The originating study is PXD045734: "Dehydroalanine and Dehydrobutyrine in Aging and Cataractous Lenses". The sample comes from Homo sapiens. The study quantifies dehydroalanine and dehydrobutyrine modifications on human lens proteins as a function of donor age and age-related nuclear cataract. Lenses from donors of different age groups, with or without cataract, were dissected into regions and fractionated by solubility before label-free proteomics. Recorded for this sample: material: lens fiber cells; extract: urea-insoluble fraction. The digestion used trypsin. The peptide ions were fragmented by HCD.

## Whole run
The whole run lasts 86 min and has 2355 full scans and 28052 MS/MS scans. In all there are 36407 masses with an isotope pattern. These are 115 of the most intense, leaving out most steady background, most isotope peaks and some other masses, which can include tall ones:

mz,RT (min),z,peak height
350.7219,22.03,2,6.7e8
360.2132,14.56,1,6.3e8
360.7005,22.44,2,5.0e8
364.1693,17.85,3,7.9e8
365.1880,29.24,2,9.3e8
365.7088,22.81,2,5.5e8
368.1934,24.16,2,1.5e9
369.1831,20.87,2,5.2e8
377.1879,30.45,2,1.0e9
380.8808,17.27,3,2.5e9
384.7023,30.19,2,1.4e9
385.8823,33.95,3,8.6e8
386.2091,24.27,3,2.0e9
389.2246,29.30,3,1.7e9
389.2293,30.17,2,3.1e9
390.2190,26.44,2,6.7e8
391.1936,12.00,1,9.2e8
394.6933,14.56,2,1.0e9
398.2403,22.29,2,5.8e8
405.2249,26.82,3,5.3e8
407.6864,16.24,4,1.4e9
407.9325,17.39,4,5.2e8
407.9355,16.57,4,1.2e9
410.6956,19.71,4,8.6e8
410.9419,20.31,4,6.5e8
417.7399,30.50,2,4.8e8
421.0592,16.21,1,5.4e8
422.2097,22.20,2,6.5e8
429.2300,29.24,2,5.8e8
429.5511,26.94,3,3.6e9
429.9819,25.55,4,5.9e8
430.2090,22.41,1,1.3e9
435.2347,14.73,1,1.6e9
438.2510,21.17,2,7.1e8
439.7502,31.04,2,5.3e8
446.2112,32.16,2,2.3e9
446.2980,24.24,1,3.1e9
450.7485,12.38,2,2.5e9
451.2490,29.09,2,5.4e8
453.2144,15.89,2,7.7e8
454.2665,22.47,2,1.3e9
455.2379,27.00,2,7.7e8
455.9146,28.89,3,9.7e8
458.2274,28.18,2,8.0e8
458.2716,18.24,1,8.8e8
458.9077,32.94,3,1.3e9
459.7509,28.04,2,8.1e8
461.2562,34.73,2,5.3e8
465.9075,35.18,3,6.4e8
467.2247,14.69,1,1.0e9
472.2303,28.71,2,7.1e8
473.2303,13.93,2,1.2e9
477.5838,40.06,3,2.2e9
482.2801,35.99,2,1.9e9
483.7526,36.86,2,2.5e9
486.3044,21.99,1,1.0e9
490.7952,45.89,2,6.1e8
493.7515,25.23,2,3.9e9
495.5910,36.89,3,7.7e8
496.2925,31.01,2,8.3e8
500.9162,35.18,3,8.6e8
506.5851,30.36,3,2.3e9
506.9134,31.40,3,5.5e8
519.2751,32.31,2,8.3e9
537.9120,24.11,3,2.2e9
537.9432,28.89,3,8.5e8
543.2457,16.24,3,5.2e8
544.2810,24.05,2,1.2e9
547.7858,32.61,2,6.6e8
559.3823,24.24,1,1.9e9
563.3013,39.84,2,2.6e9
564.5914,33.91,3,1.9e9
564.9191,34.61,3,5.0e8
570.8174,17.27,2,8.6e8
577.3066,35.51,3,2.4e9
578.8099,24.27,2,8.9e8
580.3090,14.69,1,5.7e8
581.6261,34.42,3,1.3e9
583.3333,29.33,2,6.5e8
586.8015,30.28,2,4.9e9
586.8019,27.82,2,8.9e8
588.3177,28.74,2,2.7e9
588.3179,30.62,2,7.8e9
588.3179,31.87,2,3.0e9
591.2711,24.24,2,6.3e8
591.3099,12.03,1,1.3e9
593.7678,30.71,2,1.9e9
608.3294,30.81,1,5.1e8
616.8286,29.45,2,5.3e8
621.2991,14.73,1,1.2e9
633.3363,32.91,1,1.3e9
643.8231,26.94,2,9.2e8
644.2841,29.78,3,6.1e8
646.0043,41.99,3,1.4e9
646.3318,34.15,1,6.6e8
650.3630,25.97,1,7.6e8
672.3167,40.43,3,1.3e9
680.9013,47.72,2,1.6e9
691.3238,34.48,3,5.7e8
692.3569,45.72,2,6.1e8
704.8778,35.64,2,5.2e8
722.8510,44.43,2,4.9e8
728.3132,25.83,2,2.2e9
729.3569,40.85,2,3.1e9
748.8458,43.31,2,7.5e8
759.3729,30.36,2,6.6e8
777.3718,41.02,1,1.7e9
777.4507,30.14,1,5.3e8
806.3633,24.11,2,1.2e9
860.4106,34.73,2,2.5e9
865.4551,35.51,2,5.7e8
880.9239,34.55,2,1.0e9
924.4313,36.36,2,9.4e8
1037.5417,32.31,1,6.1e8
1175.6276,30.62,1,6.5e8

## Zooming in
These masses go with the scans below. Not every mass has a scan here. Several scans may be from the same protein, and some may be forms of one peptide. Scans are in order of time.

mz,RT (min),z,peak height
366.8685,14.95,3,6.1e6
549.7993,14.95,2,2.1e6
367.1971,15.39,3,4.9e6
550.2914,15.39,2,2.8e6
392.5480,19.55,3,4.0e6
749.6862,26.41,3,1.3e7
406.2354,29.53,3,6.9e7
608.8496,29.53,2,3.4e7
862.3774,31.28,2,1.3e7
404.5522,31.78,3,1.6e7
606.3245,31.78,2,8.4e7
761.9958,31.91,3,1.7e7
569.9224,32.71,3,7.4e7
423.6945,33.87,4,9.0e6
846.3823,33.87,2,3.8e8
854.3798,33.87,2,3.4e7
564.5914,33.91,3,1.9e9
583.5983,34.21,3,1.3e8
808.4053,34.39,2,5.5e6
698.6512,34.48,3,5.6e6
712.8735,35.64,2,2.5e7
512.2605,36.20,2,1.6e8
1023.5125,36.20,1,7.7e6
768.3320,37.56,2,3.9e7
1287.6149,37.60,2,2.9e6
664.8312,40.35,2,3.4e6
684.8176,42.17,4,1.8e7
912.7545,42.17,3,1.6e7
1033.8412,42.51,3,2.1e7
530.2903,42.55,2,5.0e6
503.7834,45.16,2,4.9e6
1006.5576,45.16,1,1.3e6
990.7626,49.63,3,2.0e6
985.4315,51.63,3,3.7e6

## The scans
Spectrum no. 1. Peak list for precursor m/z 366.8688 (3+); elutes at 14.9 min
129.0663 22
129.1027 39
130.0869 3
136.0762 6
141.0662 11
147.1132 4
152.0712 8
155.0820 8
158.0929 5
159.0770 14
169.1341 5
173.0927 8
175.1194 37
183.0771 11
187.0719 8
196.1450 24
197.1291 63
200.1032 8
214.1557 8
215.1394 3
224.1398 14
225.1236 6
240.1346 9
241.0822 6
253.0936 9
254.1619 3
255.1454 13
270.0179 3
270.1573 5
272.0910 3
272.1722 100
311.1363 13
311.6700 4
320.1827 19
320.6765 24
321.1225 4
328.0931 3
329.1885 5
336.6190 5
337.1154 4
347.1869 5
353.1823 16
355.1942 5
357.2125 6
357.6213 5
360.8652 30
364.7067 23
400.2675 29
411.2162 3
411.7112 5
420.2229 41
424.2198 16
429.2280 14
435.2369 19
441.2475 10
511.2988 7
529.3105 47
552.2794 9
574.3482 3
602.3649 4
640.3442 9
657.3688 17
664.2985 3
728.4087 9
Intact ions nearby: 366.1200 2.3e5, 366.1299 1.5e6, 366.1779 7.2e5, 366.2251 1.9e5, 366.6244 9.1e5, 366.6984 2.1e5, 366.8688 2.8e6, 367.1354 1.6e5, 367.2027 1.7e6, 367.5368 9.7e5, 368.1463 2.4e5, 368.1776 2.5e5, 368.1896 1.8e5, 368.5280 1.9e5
Peak identities: y1-NH3 = 158.0929 | y1 = 175.1194 | int(AQ) = 200.1032 | a2 = 214.1557 | b2-H2O = 224.1398 | b2-NH3 = 225.1236 | y2-H2O = 254.1619 | y2-NH3 = 255.1454 | y2 = 272.1722 | y5-H2O 2+ = 320.1827 | y5-NH3 2+ = 320.6765 | y5 2+ = 329.1885 | b3-H2O = 353.1823 | precursor-H2O 3+ = 360.8652 | y6 2+ = 364.7067 | y3 = 400.2675 | y7-H2O 2+ = 420.2229 | b4-H2O = 424.2198 | y7 2+ = 429.2280 | y4-H2O = 511.2988 | y4 = 529.3105 | b5-H2O = 552.2794 | y5-NH3 = 640.3442 | y5 = 657.3688 | y6 = 728.4087
ID: QIEAQEKPR (99%)
Source protein: Spectrin beta chain, non-erythrocytic 1 (SPTBN1, Q01082)

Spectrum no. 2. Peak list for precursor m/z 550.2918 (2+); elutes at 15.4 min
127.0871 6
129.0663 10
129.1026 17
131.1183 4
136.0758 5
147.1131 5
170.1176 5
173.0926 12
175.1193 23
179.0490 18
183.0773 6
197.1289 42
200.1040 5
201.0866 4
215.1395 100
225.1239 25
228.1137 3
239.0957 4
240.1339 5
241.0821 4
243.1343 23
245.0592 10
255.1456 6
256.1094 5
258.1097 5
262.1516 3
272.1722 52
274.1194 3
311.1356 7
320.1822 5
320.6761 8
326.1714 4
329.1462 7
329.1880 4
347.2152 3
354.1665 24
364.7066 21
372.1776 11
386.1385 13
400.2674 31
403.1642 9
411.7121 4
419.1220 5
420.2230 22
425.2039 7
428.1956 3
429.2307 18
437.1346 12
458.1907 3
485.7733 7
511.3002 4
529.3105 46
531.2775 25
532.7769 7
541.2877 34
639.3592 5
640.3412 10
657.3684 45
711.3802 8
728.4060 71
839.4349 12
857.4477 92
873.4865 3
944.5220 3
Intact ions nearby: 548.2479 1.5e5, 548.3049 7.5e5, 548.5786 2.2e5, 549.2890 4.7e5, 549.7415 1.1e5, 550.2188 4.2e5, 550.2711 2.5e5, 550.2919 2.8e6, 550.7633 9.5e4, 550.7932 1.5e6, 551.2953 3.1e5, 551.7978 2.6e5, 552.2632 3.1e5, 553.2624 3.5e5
Compared with scan 1, this peptide measures about 0.98 Da heavier. Shared peaks include scan 1's y2, y3, y4, y5, y5 2+, y6, y6 2+ and y7 2+.
Peak identities: int(EA-CO) = 173.0926 | y1 = 175.1193 | int(EA-H2O) = 183.0773 | int(AQ) = 200.1040 | int(EA) = 201.0866 | a2 = 215.1395 | b2-H2O = 225.1239 | b2 = 243.1343 | y2-NH3 = 255.1456 | int(QE) = 258.1097 | y2 = 272.1722 | int(EAQ-H2O) = 311.1356 | y5-H2O 2+ = 320.1822 | y5-NH3 2+ = 320.6761 | int(EAQ) = 329.1462 | y5 2+ = 329.1880 | b3-H2O = 354.1665 | y6 2+ = 364.7066 | b3 = 372.1776 | y3 = 400.2674 | y7-H2O 2+ = 420.2230 | b4-H2O = 425.2039 | y7 2+ = 429.2307 | int(EAQE) = 458.1907 | y8 2+ = 485.7733 | y4-H2O = 511.3002 | y4 = 529.3105 | precursor-H2O 2+ = 541.2877 | y5-H2O = 639.3592 | y5-NH3 = 640.3412 | y5 = 657.3684 | y6-NH3 = 711.3802 | y6 = 728.4060 | y7-H2O = 839.4349 | y7 = 857.4477
ID: Q[Deamidated]IEAQEKPR (99%)
Source protein: Spectrin beta chain, non-erythrocytic 1 (SPTBN1, Q01082)

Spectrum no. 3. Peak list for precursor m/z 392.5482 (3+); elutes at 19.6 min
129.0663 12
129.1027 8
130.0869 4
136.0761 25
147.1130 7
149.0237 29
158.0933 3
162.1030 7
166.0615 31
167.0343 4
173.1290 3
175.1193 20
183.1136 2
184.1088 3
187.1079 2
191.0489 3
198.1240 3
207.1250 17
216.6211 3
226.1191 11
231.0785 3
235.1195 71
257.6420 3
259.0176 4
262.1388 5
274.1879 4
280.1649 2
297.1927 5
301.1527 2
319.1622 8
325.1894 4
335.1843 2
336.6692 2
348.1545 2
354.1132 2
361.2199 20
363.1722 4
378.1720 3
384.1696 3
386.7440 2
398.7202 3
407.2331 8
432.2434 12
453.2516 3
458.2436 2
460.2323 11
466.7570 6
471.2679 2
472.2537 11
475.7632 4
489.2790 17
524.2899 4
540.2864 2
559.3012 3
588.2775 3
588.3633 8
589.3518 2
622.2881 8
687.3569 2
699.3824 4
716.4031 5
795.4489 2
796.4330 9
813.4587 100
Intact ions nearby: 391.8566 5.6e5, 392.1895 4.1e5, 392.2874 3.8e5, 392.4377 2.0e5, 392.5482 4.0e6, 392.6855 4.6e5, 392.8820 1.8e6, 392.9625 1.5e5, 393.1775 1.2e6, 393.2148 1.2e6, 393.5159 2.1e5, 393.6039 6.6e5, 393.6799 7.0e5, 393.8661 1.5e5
Peak identities: b2 = 129.0663 | y1-NH3 = 158.0933 | y1 = 175.1193 | int(SV) = 187.1079 | a3 = 198.1240 | int(PH-CO) = 207.1250 | b3 = 226.1191 | int(PH) = 235.1195 | y2 = 274.1879 | int(PQV) = 325.1894 | y3 = 361.2199 | y7-NH3 2+ = 398.7202 | y7 2+ = 407.2331 | b5 = 460.2323 | y8-H2O 2+ = 466.7570 | y4-H2O = 471.2679 | y4-NH3 = 472.2537 | y8 2+ = 475.7632 | y4 = 489.2790 | y9 2+ = 524.2899 | int(PHPQV) = 559.3012 | b7 = 687.3569 | y6-NH3 = 699.3824 | y6 = 716.4031 | y7-H2O = 795.4489 | y7-NH3 = 796.4330 | y7 = 813.4587
ID: GAPHPQVQSVR (99%)
Source protein: Beta-crystallin B2 (CRYBB2, P43320)

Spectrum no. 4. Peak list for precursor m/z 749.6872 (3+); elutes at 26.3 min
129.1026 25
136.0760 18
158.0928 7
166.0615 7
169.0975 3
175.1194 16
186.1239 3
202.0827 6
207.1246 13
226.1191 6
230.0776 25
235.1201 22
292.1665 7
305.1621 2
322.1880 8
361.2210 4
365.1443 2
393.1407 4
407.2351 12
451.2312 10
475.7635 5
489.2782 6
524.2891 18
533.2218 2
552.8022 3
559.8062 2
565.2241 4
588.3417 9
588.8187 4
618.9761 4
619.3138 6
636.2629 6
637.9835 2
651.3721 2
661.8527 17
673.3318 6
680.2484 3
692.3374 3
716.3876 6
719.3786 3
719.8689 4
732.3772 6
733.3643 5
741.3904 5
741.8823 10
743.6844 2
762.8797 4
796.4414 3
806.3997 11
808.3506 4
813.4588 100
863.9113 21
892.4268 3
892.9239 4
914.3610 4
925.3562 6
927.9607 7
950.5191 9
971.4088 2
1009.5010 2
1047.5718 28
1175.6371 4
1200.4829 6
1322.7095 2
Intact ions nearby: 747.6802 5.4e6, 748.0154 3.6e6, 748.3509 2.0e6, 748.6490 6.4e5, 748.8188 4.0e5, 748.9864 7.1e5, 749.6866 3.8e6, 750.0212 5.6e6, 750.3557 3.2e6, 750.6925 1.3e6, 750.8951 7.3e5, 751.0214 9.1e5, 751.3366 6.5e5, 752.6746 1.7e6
Against scan 3, the neutral mass is about 1071.42 Da heavier. The peaks in common include that scan's y1, y3, y4, y7, y7 2+, y8 2+ and y9 2+. Moved by the same mass: scan 3's b2 to 1200.4829 (b11 here).
Peak identities: immonium Y = 136.0760 | y1-NH3 = 158.0928 | int(AP) = 169.0975 | y1 = 175.1194 | a2 = 202.0827 | int(PH-CO) = 207.1246 | int(PQ) = 226.1191 | b2 = 230.0776 | int(PH) = 235.1201 | int(YK) = 292.1665 | y3 = 361.2210 | a3 = 365.1443 | b3 = 393.1407 | y7 2+ = 407.2351 | y8 2+ = 475.7635 | y4 = 489.2782 | y9 2+ = 524.2891 | y10 2+ = 559.8062 | b10 2+ = 565.2241 | y5 = 588.3417 | y17 3+ = 618.9761 | y17 3+ isotope = 619.3138 | b5 = 636.2629 | y12 2+ = 661.8527 | y18 3+ = 673.3318 | precursor-H2O 3+ = 743.6844 | y14 2+ = 762.8797 | y7-NH3 = 796.4414 | y15 2+ = 806.3997 | y7 = 813.4588 | y16 2+ = 863.9113 | b8 = 925.3562 | y17 2+ = 927.9607 | y8 = 950.5191 | y18 2+ = 1009.5010 | y9 = 1047.5718 | y11 = 1175.6371 | b11 = 1200.4829 | y12 = 1322.7095
ID: [Carbamidomethyl]-GDYKDSSDFGAPHPQVQSVR (65%); else GD[Carbamidomethyl]YKDSSDFGAPHPQVQSVR (5%)
Source protein: Beta-crystallin B2 (CRYBB2, P43320), if the peptide is right

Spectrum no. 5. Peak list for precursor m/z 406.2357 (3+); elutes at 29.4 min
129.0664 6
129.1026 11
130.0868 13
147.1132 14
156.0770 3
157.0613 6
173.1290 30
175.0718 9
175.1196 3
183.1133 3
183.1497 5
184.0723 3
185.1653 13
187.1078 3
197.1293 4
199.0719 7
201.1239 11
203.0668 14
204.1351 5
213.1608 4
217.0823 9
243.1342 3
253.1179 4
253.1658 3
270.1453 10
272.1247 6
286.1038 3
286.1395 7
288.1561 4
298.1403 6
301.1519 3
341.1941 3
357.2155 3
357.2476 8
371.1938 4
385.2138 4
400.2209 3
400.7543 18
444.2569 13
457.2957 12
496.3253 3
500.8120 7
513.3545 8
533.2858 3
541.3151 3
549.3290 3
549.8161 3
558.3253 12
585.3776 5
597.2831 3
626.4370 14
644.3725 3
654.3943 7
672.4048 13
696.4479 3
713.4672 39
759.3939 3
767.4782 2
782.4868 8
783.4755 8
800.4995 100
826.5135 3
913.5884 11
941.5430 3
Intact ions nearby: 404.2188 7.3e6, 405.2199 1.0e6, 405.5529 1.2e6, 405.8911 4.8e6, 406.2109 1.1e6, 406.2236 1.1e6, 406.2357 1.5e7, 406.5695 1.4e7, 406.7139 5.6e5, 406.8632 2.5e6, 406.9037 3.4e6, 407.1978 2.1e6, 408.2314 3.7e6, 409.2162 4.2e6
Peak identities: y1-H2O = 129.1026 | y1-NH3 = 130.0868 | y1 = 147.1132 | int(SS-H2O) = 157.0613 | int(SL-CO) = 173.1290 | int(SS) = 175.0718 | int(SL-H2O) = 183.1133 | b2-H2O = 199.0719 | int(SL) = 201.1239 | int(DS) = 203.0668 | b2 = 217.0823 | int(SLS-H2O) = 270.1453 | b3-H2O = 286.1038 | int(SLS) = 288.1561 | y3 = 357.2476 | y7 2+ = 400.7543 | int(SSLR) = 444.2569 | y8 2+ = 457.2957 | y4-NH3 = 496.3253 | y9 2+ = 500.8120 | y4 = 513.3545 | y10-NH3 2+ = 549.8161 | y10 2+ = 558.3253 | y5 = 626.4370 | y6-NH3 = 696.4479 | y6 = 713.4672 | y7-H2O = 782.4868 | y7-NH3 = 783.4755 | y7 = 800.4995 | y8 = 913.5884
ID: TDSLSSLRPIK (99%)
Source protein: Beta-crystallin B2 (CRYBB2, P43320)

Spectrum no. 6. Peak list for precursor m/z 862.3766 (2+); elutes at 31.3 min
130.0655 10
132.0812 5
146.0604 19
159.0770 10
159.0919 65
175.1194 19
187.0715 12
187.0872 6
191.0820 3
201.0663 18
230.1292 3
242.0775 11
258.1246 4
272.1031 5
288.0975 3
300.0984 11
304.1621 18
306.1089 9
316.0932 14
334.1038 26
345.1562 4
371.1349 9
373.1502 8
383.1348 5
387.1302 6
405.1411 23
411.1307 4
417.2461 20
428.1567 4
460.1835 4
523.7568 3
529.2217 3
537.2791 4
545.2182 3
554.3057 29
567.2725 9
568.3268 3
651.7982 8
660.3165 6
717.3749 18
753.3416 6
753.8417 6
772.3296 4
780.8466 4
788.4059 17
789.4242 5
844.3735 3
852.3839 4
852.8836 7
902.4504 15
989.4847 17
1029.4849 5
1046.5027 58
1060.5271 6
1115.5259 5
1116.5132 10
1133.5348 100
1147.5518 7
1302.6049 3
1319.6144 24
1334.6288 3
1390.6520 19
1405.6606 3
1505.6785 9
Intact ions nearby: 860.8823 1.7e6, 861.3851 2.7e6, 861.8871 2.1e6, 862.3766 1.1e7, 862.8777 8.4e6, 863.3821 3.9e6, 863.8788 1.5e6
Peak identities: int(DA-CO) = 159.0770 | immonium W = 159.0919 | y1 = 175.1194 | int(DA) = 187.0715 | a1 = 191.0820 | int(AW-CO) = 230.1292 | int(AW) = 258.1246 | y2 = 304.1621 | a2 = 306.1089 | b2-H2O = 316.0932 | b2 = 334.1038 | int(AWS) = 345.1562 | int(DAW) = 373.1502 | b3-H2O = 387.1302 | b3 = 405.1411 | y3 = 417.2461 | int(DAWS) = 460.1835 | y9 2+ = 523.7568 | y4-NH3 = 537.2791 | y4 = 554.3057 | y10 2+ = 567.2725 | y11-NH3 2+ = 651.7982 | y11 2+ = 660.3165 | y5 = 717.3749 | y13 2+ = 753.3416 | y13 2+ isotope = 753.8417 | y6 = 788.4059 | y7 = 902.4504 | y8 = 989.4847 | y9-NH3 = 1029.4849 | y9 = 1046.5027 | y10-H2O = 1115.5259 | y10-NH3 = 1116.5132 | y10 = 1133.5348 | y11 = 1319.6144 | y12 = 1390.6520 | y13 = 1505.6785
ID: W[Dioxidation]DAWSGSNAYHIER (90%)
Source protein: Beta-crystallin A3 (CRYBA1, P05813)

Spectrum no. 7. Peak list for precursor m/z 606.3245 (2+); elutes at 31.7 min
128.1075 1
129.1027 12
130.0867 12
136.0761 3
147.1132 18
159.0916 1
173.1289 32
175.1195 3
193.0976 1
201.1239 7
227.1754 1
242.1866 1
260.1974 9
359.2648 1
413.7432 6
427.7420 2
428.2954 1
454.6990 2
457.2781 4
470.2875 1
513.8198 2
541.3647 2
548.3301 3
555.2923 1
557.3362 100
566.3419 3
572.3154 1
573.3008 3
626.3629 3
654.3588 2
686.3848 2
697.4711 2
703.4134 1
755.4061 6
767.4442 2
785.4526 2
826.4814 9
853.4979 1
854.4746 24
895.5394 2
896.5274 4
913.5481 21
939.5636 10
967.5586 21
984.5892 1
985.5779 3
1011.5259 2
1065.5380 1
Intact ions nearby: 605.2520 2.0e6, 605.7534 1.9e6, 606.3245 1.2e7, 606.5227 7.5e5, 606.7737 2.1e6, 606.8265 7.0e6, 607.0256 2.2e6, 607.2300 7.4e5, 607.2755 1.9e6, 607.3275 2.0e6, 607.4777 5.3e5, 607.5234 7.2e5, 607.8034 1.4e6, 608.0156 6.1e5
Peak identities: y1-H2O = 129.1027 | y1-NH3 = 130.0867 | y1 = 147.1132 | a2 = 173.1289 | b2 = 201.1239 | y2-H2O = 242.1866 | y2 = 260.1974 | y3 = 359.2648 | b8-H3PO4 2+ = 427.7420 | y8-H3PO4 2+ = 457.2781 | y9-H3PO4 2+ = 513.8198 | b5-H2O = 555.2923 | precursor-H3PO4 2+ = 557.3362 | b5 = 573.3008 | b6 = 686.3848 | y6-H3PO4 = 697.4711 | b7-H3PO4 = 755.4061 | b8-H3PO4 = 854.4746 | y8-H3PO4 = 913.5481 | b9-H3PO4 = 967.5586 | y8 = 1011.5259 | b9 = 1065.5380
ID: SISERLS[Phospho]VLK (99%)
Source protein: Lens fiber major intrinsic protein (MIP, P30301)

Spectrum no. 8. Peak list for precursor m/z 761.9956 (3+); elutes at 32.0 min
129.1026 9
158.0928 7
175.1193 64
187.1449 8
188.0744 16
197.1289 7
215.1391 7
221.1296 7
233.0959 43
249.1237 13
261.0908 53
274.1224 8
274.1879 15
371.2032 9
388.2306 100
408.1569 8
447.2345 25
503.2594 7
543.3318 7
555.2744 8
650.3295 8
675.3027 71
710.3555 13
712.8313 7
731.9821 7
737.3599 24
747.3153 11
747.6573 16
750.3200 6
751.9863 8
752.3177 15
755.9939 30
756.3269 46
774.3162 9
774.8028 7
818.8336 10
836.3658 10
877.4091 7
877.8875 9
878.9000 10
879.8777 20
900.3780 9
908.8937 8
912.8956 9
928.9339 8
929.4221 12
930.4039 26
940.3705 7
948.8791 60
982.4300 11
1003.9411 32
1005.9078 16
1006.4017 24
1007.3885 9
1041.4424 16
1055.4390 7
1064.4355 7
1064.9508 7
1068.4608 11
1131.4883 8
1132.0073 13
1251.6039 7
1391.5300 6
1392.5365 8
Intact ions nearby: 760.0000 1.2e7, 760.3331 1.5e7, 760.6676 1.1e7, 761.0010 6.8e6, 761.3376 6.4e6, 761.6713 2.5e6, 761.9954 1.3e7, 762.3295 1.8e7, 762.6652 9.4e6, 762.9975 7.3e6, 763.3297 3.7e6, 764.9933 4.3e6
Peak identities: no ion series assigned
ID: not identified

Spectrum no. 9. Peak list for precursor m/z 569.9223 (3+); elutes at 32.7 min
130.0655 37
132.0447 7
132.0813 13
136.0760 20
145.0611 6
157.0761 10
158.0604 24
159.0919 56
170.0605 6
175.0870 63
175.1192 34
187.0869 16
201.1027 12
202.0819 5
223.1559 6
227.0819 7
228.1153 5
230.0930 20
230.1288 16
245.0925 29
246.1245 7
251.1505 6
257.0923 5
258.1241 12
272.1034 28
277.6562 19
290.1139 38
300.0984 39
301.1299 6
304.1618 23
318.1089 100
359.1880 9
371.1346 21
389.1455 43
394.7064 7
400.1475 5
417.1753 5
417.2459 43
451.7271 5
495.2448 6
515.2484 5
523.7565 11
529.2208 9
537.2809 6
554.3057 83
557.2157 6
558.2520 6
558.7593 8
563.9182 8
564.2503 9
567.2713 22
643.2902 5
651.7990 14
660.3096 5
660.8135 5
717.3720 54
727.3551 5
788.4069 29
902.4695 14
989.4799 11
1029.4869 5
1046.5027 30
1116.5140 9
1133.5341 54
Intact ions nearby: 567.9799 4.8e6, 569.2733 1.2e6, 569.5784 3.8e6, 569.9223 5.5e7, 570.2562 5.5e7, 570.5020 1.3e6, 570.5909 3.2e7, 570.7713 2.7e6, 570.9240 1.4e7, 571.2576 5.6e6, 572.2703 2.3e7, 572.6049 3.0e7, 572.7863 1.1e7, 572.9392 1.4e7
Peak identities: immonium Y = 136.0760 | int(SG) = 145.0611 | immonium W = 159.0919 | a1 = 175.0870 | y1 = 175.1192 | int(SN) = 202.0819 | int(HI-CO) = 223.1559 | int(AW-CO) = 230.1288 | int(HI) = 251.1505 | int(AW) = 258.1241 | y4 2+ = 277.6562 | a2 = 290.1139 | b2-H2O = 300.0984 | int(YH) = 301.1299 | y2 = 304.1618 | b2 = 318.1089 | y5 2+ = 359.1880 | b3-H2O = 371.1346 | b3 = 389.1455 | y6 2+ = 394.7064 | y3 = 417.2459 | y7 2+ = 451.7271 | y8 2+ = 495.2448 | y9 2+ = 523.7565 | y4-NH3 = 537.2809 | y4 = 554.3057 | b4-H2O = 557.2157 | y10-NH3 2+ = 558.7593 | precursor-H2O 3+ = 563.9182 | precursor-NH3 3+ = 564.2503 | y10 2+ = 567.2713 | y11-NH3 2+ = 651.7990 | y11 2+ = 660.3096 | y11 2+ isotope = 660.8135 | y5 = 717.3720 | y6 = 788.4069 | y8 = 989.4799 | y9 = 1046.5027 | y10-NH3 = 1116.5140 | y10 = 1133.5341
ID: W[Oxidation]DAWSGSNAYHIER (45%)
Source protein: Beta-crystallin A3 (CRYBA1, P05813), if the peptide is right

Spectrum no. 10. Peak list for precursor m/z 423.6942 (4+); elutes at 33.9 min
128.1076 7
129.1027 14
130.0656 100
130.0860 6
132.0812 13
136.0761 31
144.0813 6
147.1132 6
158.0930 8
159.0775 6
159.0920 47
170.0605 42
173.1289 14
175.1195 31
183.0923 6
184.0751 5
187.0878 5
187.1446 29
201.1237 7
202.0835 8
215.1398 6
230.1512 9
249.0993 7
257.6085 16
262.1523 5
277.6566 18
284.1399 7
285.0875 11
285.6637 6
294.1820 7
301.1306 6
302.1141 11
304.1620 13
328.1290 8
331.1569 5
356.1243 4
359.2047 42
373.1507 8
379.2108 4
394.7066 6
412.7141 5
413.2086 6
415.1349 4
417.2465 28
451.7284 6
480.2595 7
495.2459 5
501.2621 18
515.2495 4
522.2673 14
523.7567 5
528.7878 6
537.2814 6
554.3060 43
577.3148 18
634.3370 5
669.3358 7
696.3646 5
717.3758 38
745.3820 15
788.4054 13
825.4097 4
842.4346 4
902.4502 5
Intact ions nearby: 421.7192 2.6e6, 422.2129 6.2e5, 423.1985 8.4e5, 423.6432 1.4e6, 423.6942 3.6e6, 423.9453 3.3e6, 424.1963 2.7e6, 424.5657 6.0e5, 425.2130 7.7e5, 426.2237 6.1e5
Against scan 6, this peptide measures about 31.99 Da lighter. The peaks in common include that scan's y1, y2, y3, y4, y5, y6, y7 and y9 2+. Moved by the same mass: that scan's b2 to 302.1141, b3 to 373.1507.
Peak identities: immonium Y = 136.0761 | y1-NH3 = 158.0930 | immonium W = 159.0920 | y1 = 175.1195 | y4 2+ = 277.6566 | b2 = 302.1141 | y2 = 304.1620 | b3 = 373.1507 | y6 2+ = 394.7066 | y3 = 417.2465 | y7 2+ = 451.7284 | y8 2+ = 495.2459 | y9 2+ = 523.7567 | y4-NH3 = 537.2814 | y4 = 554.3060 | y5 = 717.3758 | y6 = 788.4054 | y7 = 902.4502
ID: WDAWSGSNAYHIER (99%)
Source protein: Beta-crystallin A3 (CRYBA1, P05813)

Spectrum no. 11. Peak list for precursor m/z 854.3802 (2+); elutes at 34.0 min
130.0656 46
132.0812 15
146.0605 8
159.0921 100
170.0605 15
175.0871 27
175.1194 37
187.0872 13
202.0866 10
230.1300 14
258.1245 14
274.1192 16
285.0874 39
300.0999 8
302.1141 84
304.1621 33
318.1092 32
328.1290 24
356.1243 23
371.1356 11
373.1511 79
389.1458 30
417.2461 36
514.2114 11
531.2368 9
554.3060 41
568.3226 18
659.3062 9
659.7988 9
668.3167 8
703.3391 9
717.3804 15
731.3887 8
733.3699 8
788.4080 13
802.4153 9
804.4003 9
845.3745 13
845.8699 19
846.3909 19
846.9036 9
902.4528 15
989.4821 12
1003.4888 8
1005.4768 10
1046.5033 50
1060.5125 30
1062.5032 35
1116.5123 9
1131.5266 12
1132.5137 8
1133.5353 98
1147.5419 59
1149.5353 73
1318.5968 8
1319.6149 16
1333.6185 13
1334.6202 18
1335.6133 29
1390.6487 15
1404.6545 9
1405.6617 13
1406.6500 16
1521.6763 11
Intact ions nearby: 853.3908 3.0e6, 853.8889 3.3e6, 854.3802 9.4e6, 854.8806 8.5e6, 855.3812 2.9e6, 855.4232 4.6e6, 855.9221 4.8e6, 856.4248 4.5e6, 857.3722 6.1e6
Peak identities: no ion series assigned
ID: no confident match

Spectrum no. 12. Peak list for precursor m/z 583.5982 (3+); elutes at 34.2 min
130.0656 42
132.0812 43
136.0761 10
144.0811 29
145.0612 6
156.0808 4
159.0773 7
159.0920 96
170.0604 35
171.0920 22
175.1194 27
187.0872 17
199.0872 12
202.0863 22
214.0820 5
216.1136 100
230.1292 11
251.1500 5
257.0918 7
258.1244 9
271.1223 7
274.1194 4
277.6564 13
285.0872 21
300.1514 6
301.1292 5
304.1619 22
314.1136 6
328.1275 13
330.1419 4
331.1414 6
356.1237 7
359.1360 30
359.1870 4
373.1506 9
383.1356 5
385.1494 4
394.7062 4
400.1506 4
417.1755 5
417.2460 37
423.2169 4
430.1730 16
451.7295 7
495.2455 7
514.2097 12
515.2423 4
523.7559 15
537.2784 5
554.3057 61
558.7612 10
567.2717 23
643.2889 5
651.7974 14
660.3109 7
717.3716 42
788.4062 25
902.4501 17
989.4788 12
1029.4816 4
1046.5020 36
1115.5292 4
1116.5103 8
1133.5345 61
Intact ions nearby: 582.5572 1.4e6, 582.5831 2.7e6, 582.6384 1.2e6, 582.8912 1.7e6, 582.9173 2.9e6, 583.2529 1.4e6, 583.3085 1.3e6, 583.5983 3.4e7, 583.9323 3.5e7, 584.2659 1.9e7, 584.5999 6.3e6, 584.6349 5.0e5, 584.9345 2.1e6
Peak identities: immonium Y = 136.0761 | int(SG) = 145.0612 | immonium W = 159.0920 | y1 = 175.1194 | int(AW-CO) = 230.1292 | int(HI) = 251.1500 | int(AW) = 258.1244 | int(WS) = 274.1194 | y4 2+ = 277.6564 | int(YH) = 301.1292 | y2 = 304.1619 | int(GSNA) = 330.1419 | a2 = 331.1414 | b2 = 359.1360 | y5 2+ = 359.1870 | y6 2+ = 394.7062 | y3 = 417.2460 | b3 = 430.1730 | y7 2+ = 451.7295 | y8 2+ = 495.2455 | y9-NH3 2+ = 515.2423 | y9 2+ = 523.7559 | y4-NH3 = 537.2784 | y4 = 554.3057 | y10-NH3 2+ = 558.7612 | y10 2+ = 567.2717 | y11-NH3 2+ = 651.7974 | y11 2+ = 660.3109 | y5 = 717.3716 | y6 = 788.4062 | y7 = 902.4501 | y8 = 989.4788 | y9-NH3 = 1029.4816 | y9 = 1046.5020 | y10-H2O = 1115.5292 | y10-NH3 = 1116.5103 | y10 = 1133.5345
ID: WD[Carbamidomethyl]AWSGSNAYHIER (40%); else [Carbamidomethyl]-WDAWSGSNAYHIER (35%)
Source protein: Beta-crystallin A3 (CRYBA1, P05813), if the peptide is right

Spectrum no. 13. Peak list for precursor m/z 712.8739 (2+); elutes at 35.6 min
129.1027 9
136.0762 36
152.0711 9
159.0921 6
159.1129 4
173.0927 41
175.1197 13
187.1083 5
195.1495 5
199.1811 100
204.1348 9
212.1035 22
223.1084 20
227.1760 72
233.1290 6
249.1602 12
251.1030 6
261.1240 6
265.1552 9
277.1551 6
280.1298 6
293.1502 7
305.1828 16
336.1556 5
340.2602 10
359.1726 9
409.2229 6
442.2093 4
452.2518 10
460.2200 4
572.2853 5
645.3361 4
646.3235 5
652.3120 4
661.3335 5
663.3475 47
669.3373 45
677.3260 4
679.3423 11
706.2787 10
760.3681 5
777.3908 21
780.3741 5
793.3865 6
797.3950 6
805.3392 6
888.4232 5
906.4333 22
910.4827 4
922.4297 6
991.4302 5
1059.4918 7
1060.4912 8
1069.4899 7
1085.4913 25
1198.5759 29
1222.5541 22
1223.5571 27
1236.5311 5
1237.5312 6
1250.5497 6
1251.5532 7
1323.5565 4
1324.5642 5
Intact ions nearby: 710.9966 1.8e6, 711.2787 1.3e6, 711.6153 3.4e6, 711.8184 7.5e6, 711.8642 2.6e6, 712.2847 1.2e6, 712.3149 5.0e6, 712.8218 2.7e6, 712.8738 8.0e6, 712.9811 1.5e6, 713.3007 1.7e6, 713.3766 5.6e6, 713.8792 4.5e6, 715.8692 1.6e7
Peak identities: no ion series assigned
ID: unassigned

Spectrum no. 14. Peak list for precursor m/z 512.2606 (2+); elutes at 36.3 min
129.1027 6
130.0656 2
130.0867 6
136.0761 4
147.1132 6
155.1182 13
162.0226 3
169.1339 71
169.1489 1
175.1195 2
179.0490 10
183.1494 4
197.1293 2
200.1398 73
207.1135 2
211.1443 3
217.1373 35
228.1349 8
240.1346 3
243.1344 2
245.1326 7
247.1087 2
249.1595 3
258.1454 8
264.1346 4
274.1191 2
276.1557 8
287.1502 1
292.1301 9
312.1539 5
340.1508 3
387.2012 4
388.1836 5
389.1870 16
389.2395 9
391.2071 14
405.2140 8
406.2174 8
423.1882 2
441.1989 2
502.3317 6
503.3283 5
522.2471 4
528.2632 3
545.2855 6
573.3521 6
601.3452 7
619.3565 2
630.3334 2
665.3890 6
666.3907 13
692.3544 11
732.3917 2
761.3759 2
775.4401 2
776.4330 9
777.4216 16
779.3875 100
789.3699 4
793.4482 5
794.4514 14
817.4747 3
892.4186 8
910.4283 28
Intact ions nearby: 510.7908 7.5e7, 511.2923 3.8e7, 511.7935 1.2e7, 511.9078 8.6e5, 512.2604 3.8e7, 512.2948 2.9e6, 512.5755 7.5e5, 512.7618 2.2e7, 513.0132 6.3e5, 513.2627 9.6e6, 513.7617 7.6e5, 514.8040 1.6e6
Peak identities: y1 = 179.0490 | a2 = 217.1373 | b2 = 245.1326 | y2 = 292.1301 | y3 = 389.1870 | int(SFR) = 391.2071 | int(MSFR) = 522.2471 | y4-NH3 = 528.2632 | y4 = 545.2855 | y5 = 692.3544 | b6 = 732.3917 | y6-H2O = 761.3759 | y6 = 779.3875 | y7-H2O = 892.4186 | y7 = 910.4283
ID: LMSFRPIC[Carbamidomethyl] (99%)
Source protein: Beta-crystallin A3 (CRYBA1, P05813)

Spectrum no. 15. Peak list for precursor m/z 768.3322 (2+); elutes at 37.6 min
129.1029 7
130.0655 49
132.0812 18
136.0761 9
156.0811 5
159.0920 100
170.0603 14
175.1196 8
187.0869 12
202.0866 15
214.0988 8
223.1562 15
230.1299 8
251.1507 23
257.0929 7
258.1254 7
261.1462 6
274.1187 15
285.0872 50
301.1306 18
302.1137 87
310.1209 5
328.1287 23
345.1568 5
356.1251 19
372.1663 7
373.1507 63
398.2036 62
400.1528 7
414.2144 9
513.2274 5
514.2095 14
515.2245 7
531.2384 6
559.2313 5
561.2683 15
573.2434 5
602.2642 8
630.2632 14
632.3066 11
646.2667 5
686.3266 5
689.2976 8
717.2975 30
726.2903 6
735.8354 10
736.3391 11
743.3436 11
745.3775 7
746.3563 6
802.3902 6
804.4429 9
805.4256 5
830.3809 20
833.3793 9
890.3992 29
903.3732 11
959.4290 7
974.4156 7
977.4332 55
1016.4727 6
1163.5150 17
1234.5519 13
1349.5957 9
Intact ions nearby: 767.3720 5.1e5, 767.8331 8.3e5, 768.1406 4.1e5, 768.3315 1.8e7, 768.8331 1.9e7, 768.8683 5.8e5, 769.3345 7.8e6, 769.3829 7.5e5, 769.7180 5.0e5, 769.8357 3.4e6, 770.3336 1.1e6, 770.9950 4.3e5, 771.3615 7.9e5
Relative to scan 10, this peptide measures about 156.10 Da lighter. The peaks in common include scan 10's b2 and b3. Moved by the same mass: scan 10's y3 to 261.1462 (y2 here), y4 to 398.2036 (y3 here), y5 to 561.2683 (y4 here), y6 to 632.3066 (y5 here), y7 to 746.3563 (y6 here).
Peak identities: immonium Y = 136.0761 | immonium W = 159.0920 | int(HI-CO) = 223.1562 | int(AW-CO) = 230.1299 | int(HI) = 251.1507 | int(AW) = 258.1254 | y2 = 261.1462 | a2 = 274.1187 | int(YH) = 301.1306 | b2 = 302.1137 | a3 = 345.1568 | int(AYH) = 372.1663 | b3 = 373.1507 | y3 = 398.2036 | int(YHI) = 414.2144 | a4 = 531.2384 | b4 = 559.2313 | y4 = 561.2683 | y5 = 632.3066 | b5 = 646.2667 | y6 = 746.3563 | y7 = 833.3793 | y8 = 890.3992 | y9-H2O = 959.4290 | y9 = 977.4332 | y10 = 1163.5150 | y11 = 1234.5519 | y12 = 1349.5957
ID: WDAWSGSNAYHIE (99%)
Source protein: Beta-crystallin A3 (CRYBA1, P05813)

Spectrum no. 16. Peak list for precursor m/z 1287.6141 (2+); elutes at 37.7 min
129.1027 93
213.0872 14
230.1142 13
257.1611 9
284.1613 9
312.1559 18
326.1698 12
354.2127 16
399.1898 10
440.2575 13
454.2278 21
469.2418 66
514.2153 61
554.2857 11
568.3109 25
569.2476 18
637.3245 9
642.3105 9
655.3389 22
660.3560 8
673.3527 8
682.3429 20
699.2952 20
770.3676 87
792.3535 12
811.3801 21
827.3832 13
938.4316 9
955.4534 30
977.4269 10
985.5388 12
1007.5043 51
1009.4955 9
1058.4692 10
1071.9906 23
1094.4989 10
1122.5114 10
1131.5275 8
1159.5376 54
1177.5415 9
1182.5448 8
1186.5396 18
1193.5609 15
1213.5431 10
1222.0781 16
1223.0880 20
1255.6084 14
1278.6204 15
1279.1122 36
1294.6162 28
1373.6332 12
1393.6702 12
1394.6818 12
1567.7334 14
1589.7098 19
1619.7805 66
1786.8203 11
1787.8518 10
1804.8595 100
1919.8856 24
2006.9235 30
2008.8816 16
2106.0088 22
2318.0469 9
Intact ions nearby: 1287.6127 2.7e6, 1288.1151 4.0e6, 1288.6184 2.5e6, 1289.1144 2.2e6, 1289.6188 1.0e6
Peak identities: b3 = 257.1611 | int(PDV) = 312.1559 | int(PEV) = 326.1698 | b4 = 354.2127 | int(PDVS) = 399.1898 | int(QPEV) = 454.2278 | b5 = 469.2418 | b6 = 568.3109 | b7-H2O = 637.3245 | b7 = 655.3389 | b21 2+ = 1071.9906 | b22 2+ = 1122.5114 | y11-NH3 = 1177.5415 | b23 2+ = 1186.5396 | b24-NH3 2+ = 1213.5431 | b24 2+ = 1222.0781 | precursor-H2O 2+ = 1278.6204 | precursor-NH3 2+ = 1279.1122 | y13 = 1394.6818 | b18 = 1786.8203 | y17-H2O = 1787.8518 | y18 = 1919.8856 | y19 = 2006.9235 | y20 = 2106.0088 | y22 = 2318.0469
ID: GAKPDVSNGQPEVTGEPVELNTQAL plus an aluminium ion in place of three protons (+23.958 Da), site not determined (40%)
Source protein: Lens fiber major intrinsic protein (MIP, P30301), if the peptide is right

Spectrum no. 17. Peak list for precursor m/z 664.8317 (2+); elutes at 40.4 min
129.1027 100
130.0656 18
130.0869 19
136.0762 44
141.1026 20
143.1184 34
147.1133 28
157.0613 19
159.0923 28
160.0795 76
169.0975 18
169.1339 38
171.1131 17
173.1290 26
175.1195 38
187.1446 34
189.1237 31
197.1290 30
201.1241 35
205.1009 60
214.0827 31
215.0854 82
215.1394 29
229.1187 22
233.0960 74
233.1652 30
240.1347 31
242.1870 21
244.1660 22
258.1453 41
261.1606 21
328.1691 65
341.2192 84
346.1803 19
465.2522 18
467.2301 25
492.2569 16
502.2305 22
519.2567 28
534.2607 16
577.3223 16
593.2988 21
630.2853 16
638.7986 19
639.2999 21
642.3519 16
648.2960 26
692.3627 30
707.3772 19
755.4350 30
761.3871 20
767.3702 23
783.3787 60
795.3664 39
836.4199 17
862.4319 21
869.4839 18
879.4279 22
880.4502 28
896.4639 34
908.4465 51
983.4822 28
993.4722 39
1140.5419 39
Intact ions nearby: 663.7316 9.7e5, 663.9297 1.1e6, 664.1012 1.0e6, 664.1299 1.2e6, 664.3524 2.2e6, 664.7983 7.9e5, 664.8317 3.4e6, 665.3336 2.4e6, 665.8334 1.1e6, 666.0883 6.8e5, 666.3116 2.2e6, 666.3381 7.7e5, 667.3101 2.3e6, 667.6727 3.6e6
Peak identities: y2-H2O = 171.1131 | y2 = 189.1237 | a2 = 205.1009 | b2-H2O = 215.0854 | b2 = 233.0960 | b3-H2O = 328.1691 | b3 = 346.1803 | int(KENF) = 519.2567 | int(FEKE) = 534.2607 | y6 = 707.3772 | y7 = 836.4199 | b7 = 879.4279 | y8 = 983.4822 | b8 = 993.4722 | b9 = 1140.5419
ID: MTIFEKENFIG (99%)
Source protein: Beta-crystallin A3 (CRYBA1, P05813)

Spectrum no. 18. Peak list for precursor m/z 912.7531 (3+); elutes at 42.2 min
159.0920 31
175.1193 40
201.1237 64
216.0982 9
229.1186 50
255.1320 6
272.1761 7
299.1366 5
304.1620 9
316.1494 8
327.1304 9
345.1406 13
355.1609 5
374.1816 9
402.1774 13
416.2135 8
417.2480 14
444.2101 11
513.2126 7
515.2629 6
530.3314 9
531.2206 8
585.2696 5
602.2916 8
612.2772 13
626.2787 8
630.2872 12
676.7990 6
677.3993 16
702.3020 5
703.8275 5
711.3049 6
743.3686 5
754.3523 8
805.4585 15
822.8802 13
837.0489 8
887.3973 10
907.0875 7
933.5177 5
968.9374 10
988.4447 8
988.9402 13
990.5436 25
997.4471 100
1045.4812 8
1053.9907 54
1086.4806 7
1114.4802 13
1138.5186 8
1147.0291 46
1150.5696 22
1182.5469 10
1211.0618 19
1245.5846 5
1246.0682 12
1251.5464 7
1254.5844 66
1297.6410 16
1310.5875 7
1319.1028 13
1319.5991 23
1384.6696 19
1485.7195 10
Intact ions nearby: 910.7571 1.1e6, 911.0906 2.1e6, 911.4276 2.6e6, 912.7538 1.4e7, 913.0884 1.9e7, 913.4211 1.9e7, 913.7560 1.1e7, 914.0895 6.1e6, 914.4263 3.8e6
Peak identities: immonium W = 159.0920 | y1 = 175.1193 | a2 = 201.1237 | int(SGA) = 216.0982 | b2 = 229.1186 | y2 = 304.1620 | b3 = 316.1494 | int(ESGA) = 345.1406 | b4-H2O = 355.1609 | int(SGAW) = 402.1774 | a5 = 416.2135 | y3 = 417.2480 | b5 = 444.2101 | y4 = 530.3314 | a6 = 602.2916 | b6-H2O = 612.2772 | b11 2+ = 626.2787 | b6 = 630.2872 | b12 2+ = 676.7990 | y5 = 677.3993 | b13-H2O 2+ = 711.3049 | b7 = 743.3686 | y6 = 805.4585 | y14 2+ = 887.3973 | precursor-NH3 3+ = 907.0875 | y7 = 933.5177 | y15 2+ = 968.9374 | y16-H2O 2+ = 988.4447 | y16-NH3 2+ = 988.9402 | y8 = 990.5436 | y16 2+ = 997.4471 | y17-NH3 2+ = 1045.4812 | y17 2+ = 1053.9907 | b10 = 1114.4802 | y18-NH3 2+ = 1138.5186 | y18 2+ = 1147.0291 | y9 = 1150.5696 | y19 2+ = 1182.5469 | y20 2+ = 1211.0618 | y21-NH3 2+ = 1246.0682 | b11 = 1251.5464 | y21 2+ = 1254.5844 | y10 = 1297.6410 | y22-NH3 2+ = 1310.5875 | y22 2+ = 1319.1028 | y22 2+ isotope = 1319.5991 | y11 = 1384.6696 | y12 = 1485.7195
ID: VESGAWIGYEHTSFC[Carbamidomethyl]GQQFILER with a sodium ion in place of a proton (+21.982 Da) (unlocalised) (90%)
Source protein: Beta-crystallin A3 (CRYBA1, P05813)

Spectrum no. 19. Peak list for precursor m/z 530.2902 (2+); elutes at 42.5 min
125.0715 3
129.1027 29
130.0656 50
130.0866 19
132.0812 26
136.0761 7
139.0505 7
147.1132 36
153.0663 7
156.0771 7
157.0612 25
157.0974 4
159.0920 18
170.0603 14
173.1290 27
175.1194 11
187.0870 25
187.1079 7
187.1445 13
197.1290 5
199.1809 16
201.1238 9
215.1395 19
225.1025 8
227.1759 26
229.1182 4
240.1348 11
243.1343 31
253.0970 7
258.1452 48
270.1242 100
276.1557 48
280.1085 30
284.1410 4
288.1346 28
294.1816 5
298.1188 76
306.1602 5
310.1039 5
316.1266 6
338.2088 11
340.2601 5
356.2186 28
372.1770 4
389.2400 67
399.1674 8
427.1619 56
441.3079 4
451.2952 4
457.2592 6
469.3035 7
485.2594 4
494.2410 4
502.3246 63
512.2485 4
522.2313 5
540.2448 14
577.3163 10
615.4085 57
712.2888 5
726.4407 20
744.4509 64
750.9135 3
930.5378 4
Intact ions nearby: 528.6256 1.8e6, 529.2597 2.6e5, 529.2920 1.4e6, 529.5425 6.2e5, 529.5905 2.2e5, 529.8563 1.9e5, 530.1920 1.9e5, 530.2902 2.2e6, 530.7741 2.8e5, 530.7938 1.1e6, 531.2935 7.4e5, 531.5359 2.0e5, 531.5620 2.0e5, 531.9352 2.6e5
Peak identities: y1-H2O = 129.1027 | y1-NH3 = 130.0866 | y1 = 147.1132 | immonium W = 159.0920 | int(LL-CO) = 199.1809 | int(EL-CO) = 215.1395 | int(LL) = 227.1759 | int(EL) = 243.1343 | y2-H2O = 258.1452 | y2 = 276.1557 | a2 = 288.1346 | b2-H2O = 298.1188 | b2 = 316.1266 | int(ELL-H2O) = 338.2088 | int(LLL) = 340.2601 | int(ELL) = 356.2186 | y3 = 389.2400 | b3-H2O = 427.1619 | y7-NH3 2+ = 457.2592 | int(ELLL) = 469.3035 | y4 = 502.3246 | b4-H2O = 540.2448 | y5 = 615.4085 | y6-H2O = 726.4407 | y6 = 744.4509 | y7 = 930.5378
ID: Q[Deamidated]WELLLEK (99%)
Source protein: Spectrin alpha chain, non-erythrocytic 1 (SPTAN1, Q13813)

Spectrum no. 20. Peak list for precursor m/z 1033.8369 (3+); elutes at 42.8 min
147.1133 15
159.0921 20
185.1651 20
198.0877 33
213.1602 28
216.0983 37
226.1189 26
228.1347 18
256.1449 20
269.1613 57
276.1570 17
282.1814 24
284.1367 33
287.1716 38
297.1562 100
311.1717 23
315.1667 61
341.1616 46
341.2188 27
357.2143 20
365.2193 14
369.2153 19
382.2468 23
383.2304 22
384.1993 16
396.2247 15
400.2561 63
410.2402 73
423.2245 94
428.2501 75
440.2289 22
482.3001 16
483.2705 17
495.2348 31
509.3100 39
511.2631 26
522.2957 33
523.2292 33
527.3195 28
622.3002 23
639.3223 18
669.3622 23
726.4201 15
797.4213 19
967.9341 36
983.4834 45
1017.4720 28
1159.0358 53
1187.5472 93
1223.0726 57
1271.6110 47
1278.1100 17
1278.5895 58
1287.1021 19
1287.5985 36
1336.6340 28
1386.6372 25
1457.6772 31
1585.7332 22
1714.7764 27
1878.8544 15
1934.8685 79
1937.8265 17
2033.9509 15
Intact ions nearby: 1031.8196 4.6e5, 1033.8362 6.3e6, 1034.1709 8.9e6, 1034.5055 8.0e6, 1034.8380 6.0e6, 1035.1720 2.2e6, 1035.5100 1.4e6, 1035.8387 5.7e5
Peak identities: y1 = 147.1133 | immonium W = 159.0921 | int(VL-CO) = 185.1651 | b3-H2O = 198.0877 | int(VL) = 213.1602 | b3 = 216.0983 | int(AGP) = 226.1189 | int(VQ) = 228.1347 | y2 = 276.1570 | a4 = 287.1716 | b4-H2O = 297.1562 | b4 = 315.1667 | int(GPW) = 341.1616 | int(LVQ) = 341.2188 | int(GSVL) = 357.2143 | a5 = 400.2561 | b5-H2O = 410.2402 | y3 = 423.2245 | b5 = 428.2501 | int(GPWV) = 440.2289 | b6-H2O = 509.3100 | y4 = 522.2957 | b6 = 527.3195 | y5 = 669.3622 | b8 = 726.4201 | y6 = 797.4213 | y16 2+ = 967.9341 | y8 = 983.4834 | y17 2+ = 1017.4720 | y19 2+ = 1159.0358 | y20 2+ = 1187.5472 | y21 2+ = 1223.0726 | y10 = 1271.6110 | y22-NH3 2+ = 1278.5895 | y22 2+ = 1287.1021 | y22 2+ isotope = 1287.5985 | y23 2+ = 1336.6340 | y11 = 1386.6372 | y12 = 1457.6772 | y13 = 1585.7332 | y14 = 1714.7764 | y16 = 1934.8685
ID: AGSVLVQAGPWVGYEQAN[Deamidated]C[Carbamidomethyl]KGEQFVFEK (99%)
Source protein: Beta-crystallin B2 (CRYBB2, P43320)

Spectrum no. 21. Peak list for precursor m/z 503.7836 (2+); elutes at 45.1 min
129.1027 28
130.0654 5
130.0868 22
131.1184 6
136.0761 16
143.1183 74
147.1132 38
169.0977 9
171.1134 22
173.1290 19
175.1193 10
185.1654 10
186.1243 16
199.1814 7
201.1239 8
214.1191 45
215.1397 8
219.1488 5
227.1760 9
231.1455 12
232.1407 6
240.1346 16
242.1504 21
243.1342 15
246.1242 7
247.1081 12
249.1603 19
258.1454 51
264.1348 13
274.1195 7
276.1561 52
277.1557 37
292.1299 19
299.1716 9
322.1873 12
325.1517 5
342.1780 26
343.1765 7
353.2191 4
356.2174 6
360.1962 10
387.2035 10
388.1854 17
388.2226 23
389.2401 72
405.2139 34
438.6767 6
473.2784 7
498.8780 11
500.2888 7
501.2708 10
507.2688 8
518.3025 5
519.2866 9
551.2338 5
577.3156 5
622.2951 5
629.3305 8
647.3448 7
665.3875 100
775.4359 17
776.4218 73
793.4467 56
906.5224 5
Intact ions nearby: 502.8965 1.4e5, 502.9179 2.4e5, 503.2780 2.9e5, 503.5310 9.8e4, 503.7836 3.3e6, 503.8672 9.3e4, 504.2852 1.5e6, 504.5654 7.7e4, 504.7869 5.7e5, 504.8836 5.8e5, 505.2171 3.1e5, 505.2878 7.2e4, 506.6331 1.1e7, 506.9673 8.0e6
Peak identities: y1-H2O = 129.1027 | y1-NH3 = 130.0868 | immonium Y = 136.0761 | y1 = 147.1132 | a2 = 186.1243 | int(LL-CO) = 199.1814 | b2 = 214.1191 | int(LE-CO) = 215.1397 | int(LL) = 227.1760 | int(LQ) = 242.1504 | int(LE) = 243.1342 | int(YL-CO) = 249.1603 | y2-H2O = 258.1454 | int(QY-CO) = 264.1348 | y2 = 276.1561 | int(YL) = 277.1557 | int(QY) = 292.1299 | b3-NH3 = 325.1517 | b3 = 342.1780 | int(LLE) = 356.2174 | y6-H2O 2+ = 388.2226 | y3 = 389.2401 | int(LQY) = 405.2139 | y5 = 665.3875 | y6-H2O = 775.4359 | y6-NH3 = 776.4218 | y6 = 793.4467
ID: [Carbamyl]-GLQYLLEK (85%)
Source protein: Beta-crystallin B2 (CRYBB2, P43320)

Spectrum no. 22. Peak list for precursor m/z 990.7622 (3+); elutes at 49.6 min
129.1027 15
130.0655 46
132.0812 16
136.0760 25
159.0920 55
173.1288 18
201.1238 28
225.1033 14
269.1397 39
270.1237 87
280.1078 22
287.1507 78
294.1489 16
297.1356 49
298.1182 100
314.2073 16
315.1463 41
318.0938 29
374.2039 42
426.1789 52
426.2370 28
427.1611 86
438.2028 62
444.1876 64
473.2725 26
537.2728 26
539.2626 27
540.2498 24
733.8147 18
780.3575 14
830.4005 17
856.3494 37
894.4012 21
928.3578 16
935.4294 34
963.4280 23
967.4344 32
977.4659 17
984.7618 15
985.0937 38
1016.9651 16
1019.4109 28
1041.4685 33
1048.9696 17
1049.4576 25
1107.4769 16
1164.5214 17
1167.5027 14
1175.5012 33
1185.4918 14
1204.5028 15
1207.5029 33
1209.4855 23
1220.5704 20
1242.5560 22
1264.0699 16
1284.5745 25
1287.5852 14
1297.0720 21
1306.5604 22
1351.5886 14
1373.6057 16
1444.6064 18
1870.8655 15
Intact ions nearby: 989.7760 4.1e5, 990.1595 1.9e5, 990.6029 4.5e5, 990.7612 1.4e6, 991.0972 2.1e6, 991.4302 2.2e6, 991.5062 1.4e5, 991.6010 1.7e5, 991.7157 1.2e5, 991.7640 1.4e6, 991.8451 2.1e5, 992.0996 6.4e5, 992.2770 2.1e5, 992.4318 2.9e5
Peak identities: no ion series assigned
ID: no confident match

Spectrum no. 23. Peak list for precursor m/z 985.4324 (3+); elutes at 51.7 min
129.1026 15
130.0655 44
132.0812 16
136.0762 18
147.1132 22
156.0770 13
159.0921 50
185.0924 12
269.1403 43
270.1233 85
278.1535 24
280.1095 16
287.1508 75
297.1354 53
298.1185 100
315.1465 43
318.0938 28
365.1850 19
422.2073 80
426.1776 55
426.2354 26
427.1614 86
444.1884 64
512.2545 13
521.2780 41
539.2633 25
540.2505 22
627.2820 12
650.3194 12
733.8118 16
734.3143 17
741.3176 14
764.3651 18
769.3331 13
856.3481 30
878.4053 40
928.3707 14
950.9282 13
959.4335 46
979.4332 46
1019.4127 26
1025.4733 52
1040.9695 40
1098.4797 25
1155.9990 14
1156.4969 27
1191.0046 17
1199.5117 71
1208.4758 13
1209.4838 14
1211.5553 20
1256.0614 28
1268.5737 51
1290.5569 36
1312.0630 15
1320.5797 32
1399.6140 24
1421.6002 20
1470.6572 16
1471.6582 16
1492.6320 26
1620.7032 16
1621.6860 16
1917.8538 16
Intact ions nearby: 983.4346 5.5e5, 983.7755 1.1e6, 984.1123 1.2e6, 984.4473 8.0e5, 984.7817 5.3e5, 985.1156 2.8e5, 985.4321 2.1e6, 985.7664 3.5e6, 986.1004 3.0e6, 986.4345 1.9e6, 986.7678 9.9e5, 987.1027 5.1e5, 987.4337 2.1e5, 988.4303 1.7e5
Peak identities: no ion series assigned
ID: none found

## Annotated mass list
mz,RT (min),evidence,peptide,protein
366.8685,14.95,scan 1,QIEAQEKPR,SPTBN1
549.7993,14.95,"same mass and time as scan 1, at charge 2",QIEAQEKPR,SPTBN1
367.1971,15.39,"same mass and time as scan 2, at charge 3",Q[Deamidated]IEAQEKPR,SPTBN1
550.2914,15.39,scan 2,Q[Deamidated]IEAQEKPR,SPTBN1
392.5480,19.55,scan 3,GAPHPQVQSVR,CRYBB2
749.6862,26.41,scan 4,[Carbamidomethyl]-GDYKDSSDFGAPHPQVQSVR (uncertain),"CRYBB2, if the peptide is right"
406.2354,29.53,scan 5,TDSLSSLRPIK,CRYBB2
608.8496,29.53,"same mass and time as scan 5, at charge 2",TDSLSSLRPIK,CRYBB2
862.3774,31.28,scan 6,W[Dioxidation]DAWSGSNAYHIER,CRYBA1
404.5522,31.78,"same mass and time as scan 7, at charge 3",SISERLS[Phospho]VLK,MIP
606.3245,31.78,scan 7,SISERLS[Phospho]VLK,MIP
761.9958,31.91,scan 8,unassigned,-
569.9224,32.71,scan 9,W[Oxidation]DAWSGSNAYHIER (only a guess),"CRYBA1, if the peptide is right"
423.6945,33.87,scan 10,WDAWSGSNAYHIER,CRYBA1
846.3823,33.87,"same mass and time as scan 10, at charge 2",WDAWSGSNAYHIER,CRYBA1
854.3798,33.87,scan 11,unassigned,-
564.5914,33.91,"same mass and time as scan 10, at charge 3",WDAWSGSNAYHIER,CRYBA1
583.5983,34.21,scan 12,WD[Carbamidomethyl]AWSGSNAYHIER (only a guess),"CRYBA1, if the peptide is right"
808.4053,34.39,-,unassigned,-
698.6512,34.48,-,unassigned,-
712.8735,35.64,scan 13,unassigned,-
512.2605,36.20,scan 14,LMSFRPIC[Carbamidomethyl],CRYBA1
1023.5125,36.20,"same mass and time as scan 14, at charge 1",LMSFRPIC[Carbamidomethyl],CRYBA1
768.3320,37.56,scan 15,WDAWSGSNAYHIE,CRYBA1
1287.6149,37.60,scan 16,"GAKPDVSNGQPEVTGEPVELNTQAL, carrying an aluminium ion in place of three protons (+23.958 Da) at an undetermined site (only a guess)","MIP, if the peptide is right"
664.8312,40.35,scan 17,MTIFEKENFIG,CRYBA1
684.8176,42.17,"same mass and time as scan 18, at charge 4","VESGAWIGYEHTSFC[Carbamidomethyl]GQQFILER plus a sodium ion in place of a proton (+21.982 Da), site not determined",CRYBA1
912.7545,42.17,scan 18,VESGAWIGYEHTSFC[Carbamidomethyl]GQQFILER with a sodium ion in place of a proton (+21.982 Da); the site is not settled,CRYBA1
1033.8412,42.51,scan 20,AGSVLVQAGPWVGYEQAN[Deamidated]C[Carbamidomethyl]KGEQFVFEK,CRYBB2
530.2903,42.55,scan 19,Q[Deamidated]WELLLEK,SPTAN1
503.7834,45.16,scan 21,[Carbamyl]-GLQYLLEK,CRYBB2
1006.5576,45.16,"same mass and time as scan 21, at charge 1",[Carbamyl]-GLQYLLEK,CRYBB2
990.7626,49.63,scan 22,unassigned,-
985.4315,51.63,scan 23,unassigned,-

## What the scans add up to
- Scans 3, 5, 20 and 21: 4 peptides of Beta-crystallin B2 (CRYBB2, P43320). These scans cover residues 49-76, 91-101, 161-168 and 178-188 of its 205 residues. Scan 4 may belong here too.
- Scans 6, 10, 14, 15, 17 and 18: 5 peptides of Beta-crystallin A3 (CRYBA1, P05813). These scans cover residues 68-90, 96-117 and 126-136 of its 215 residues. Scans 9 and 12 may belong here too.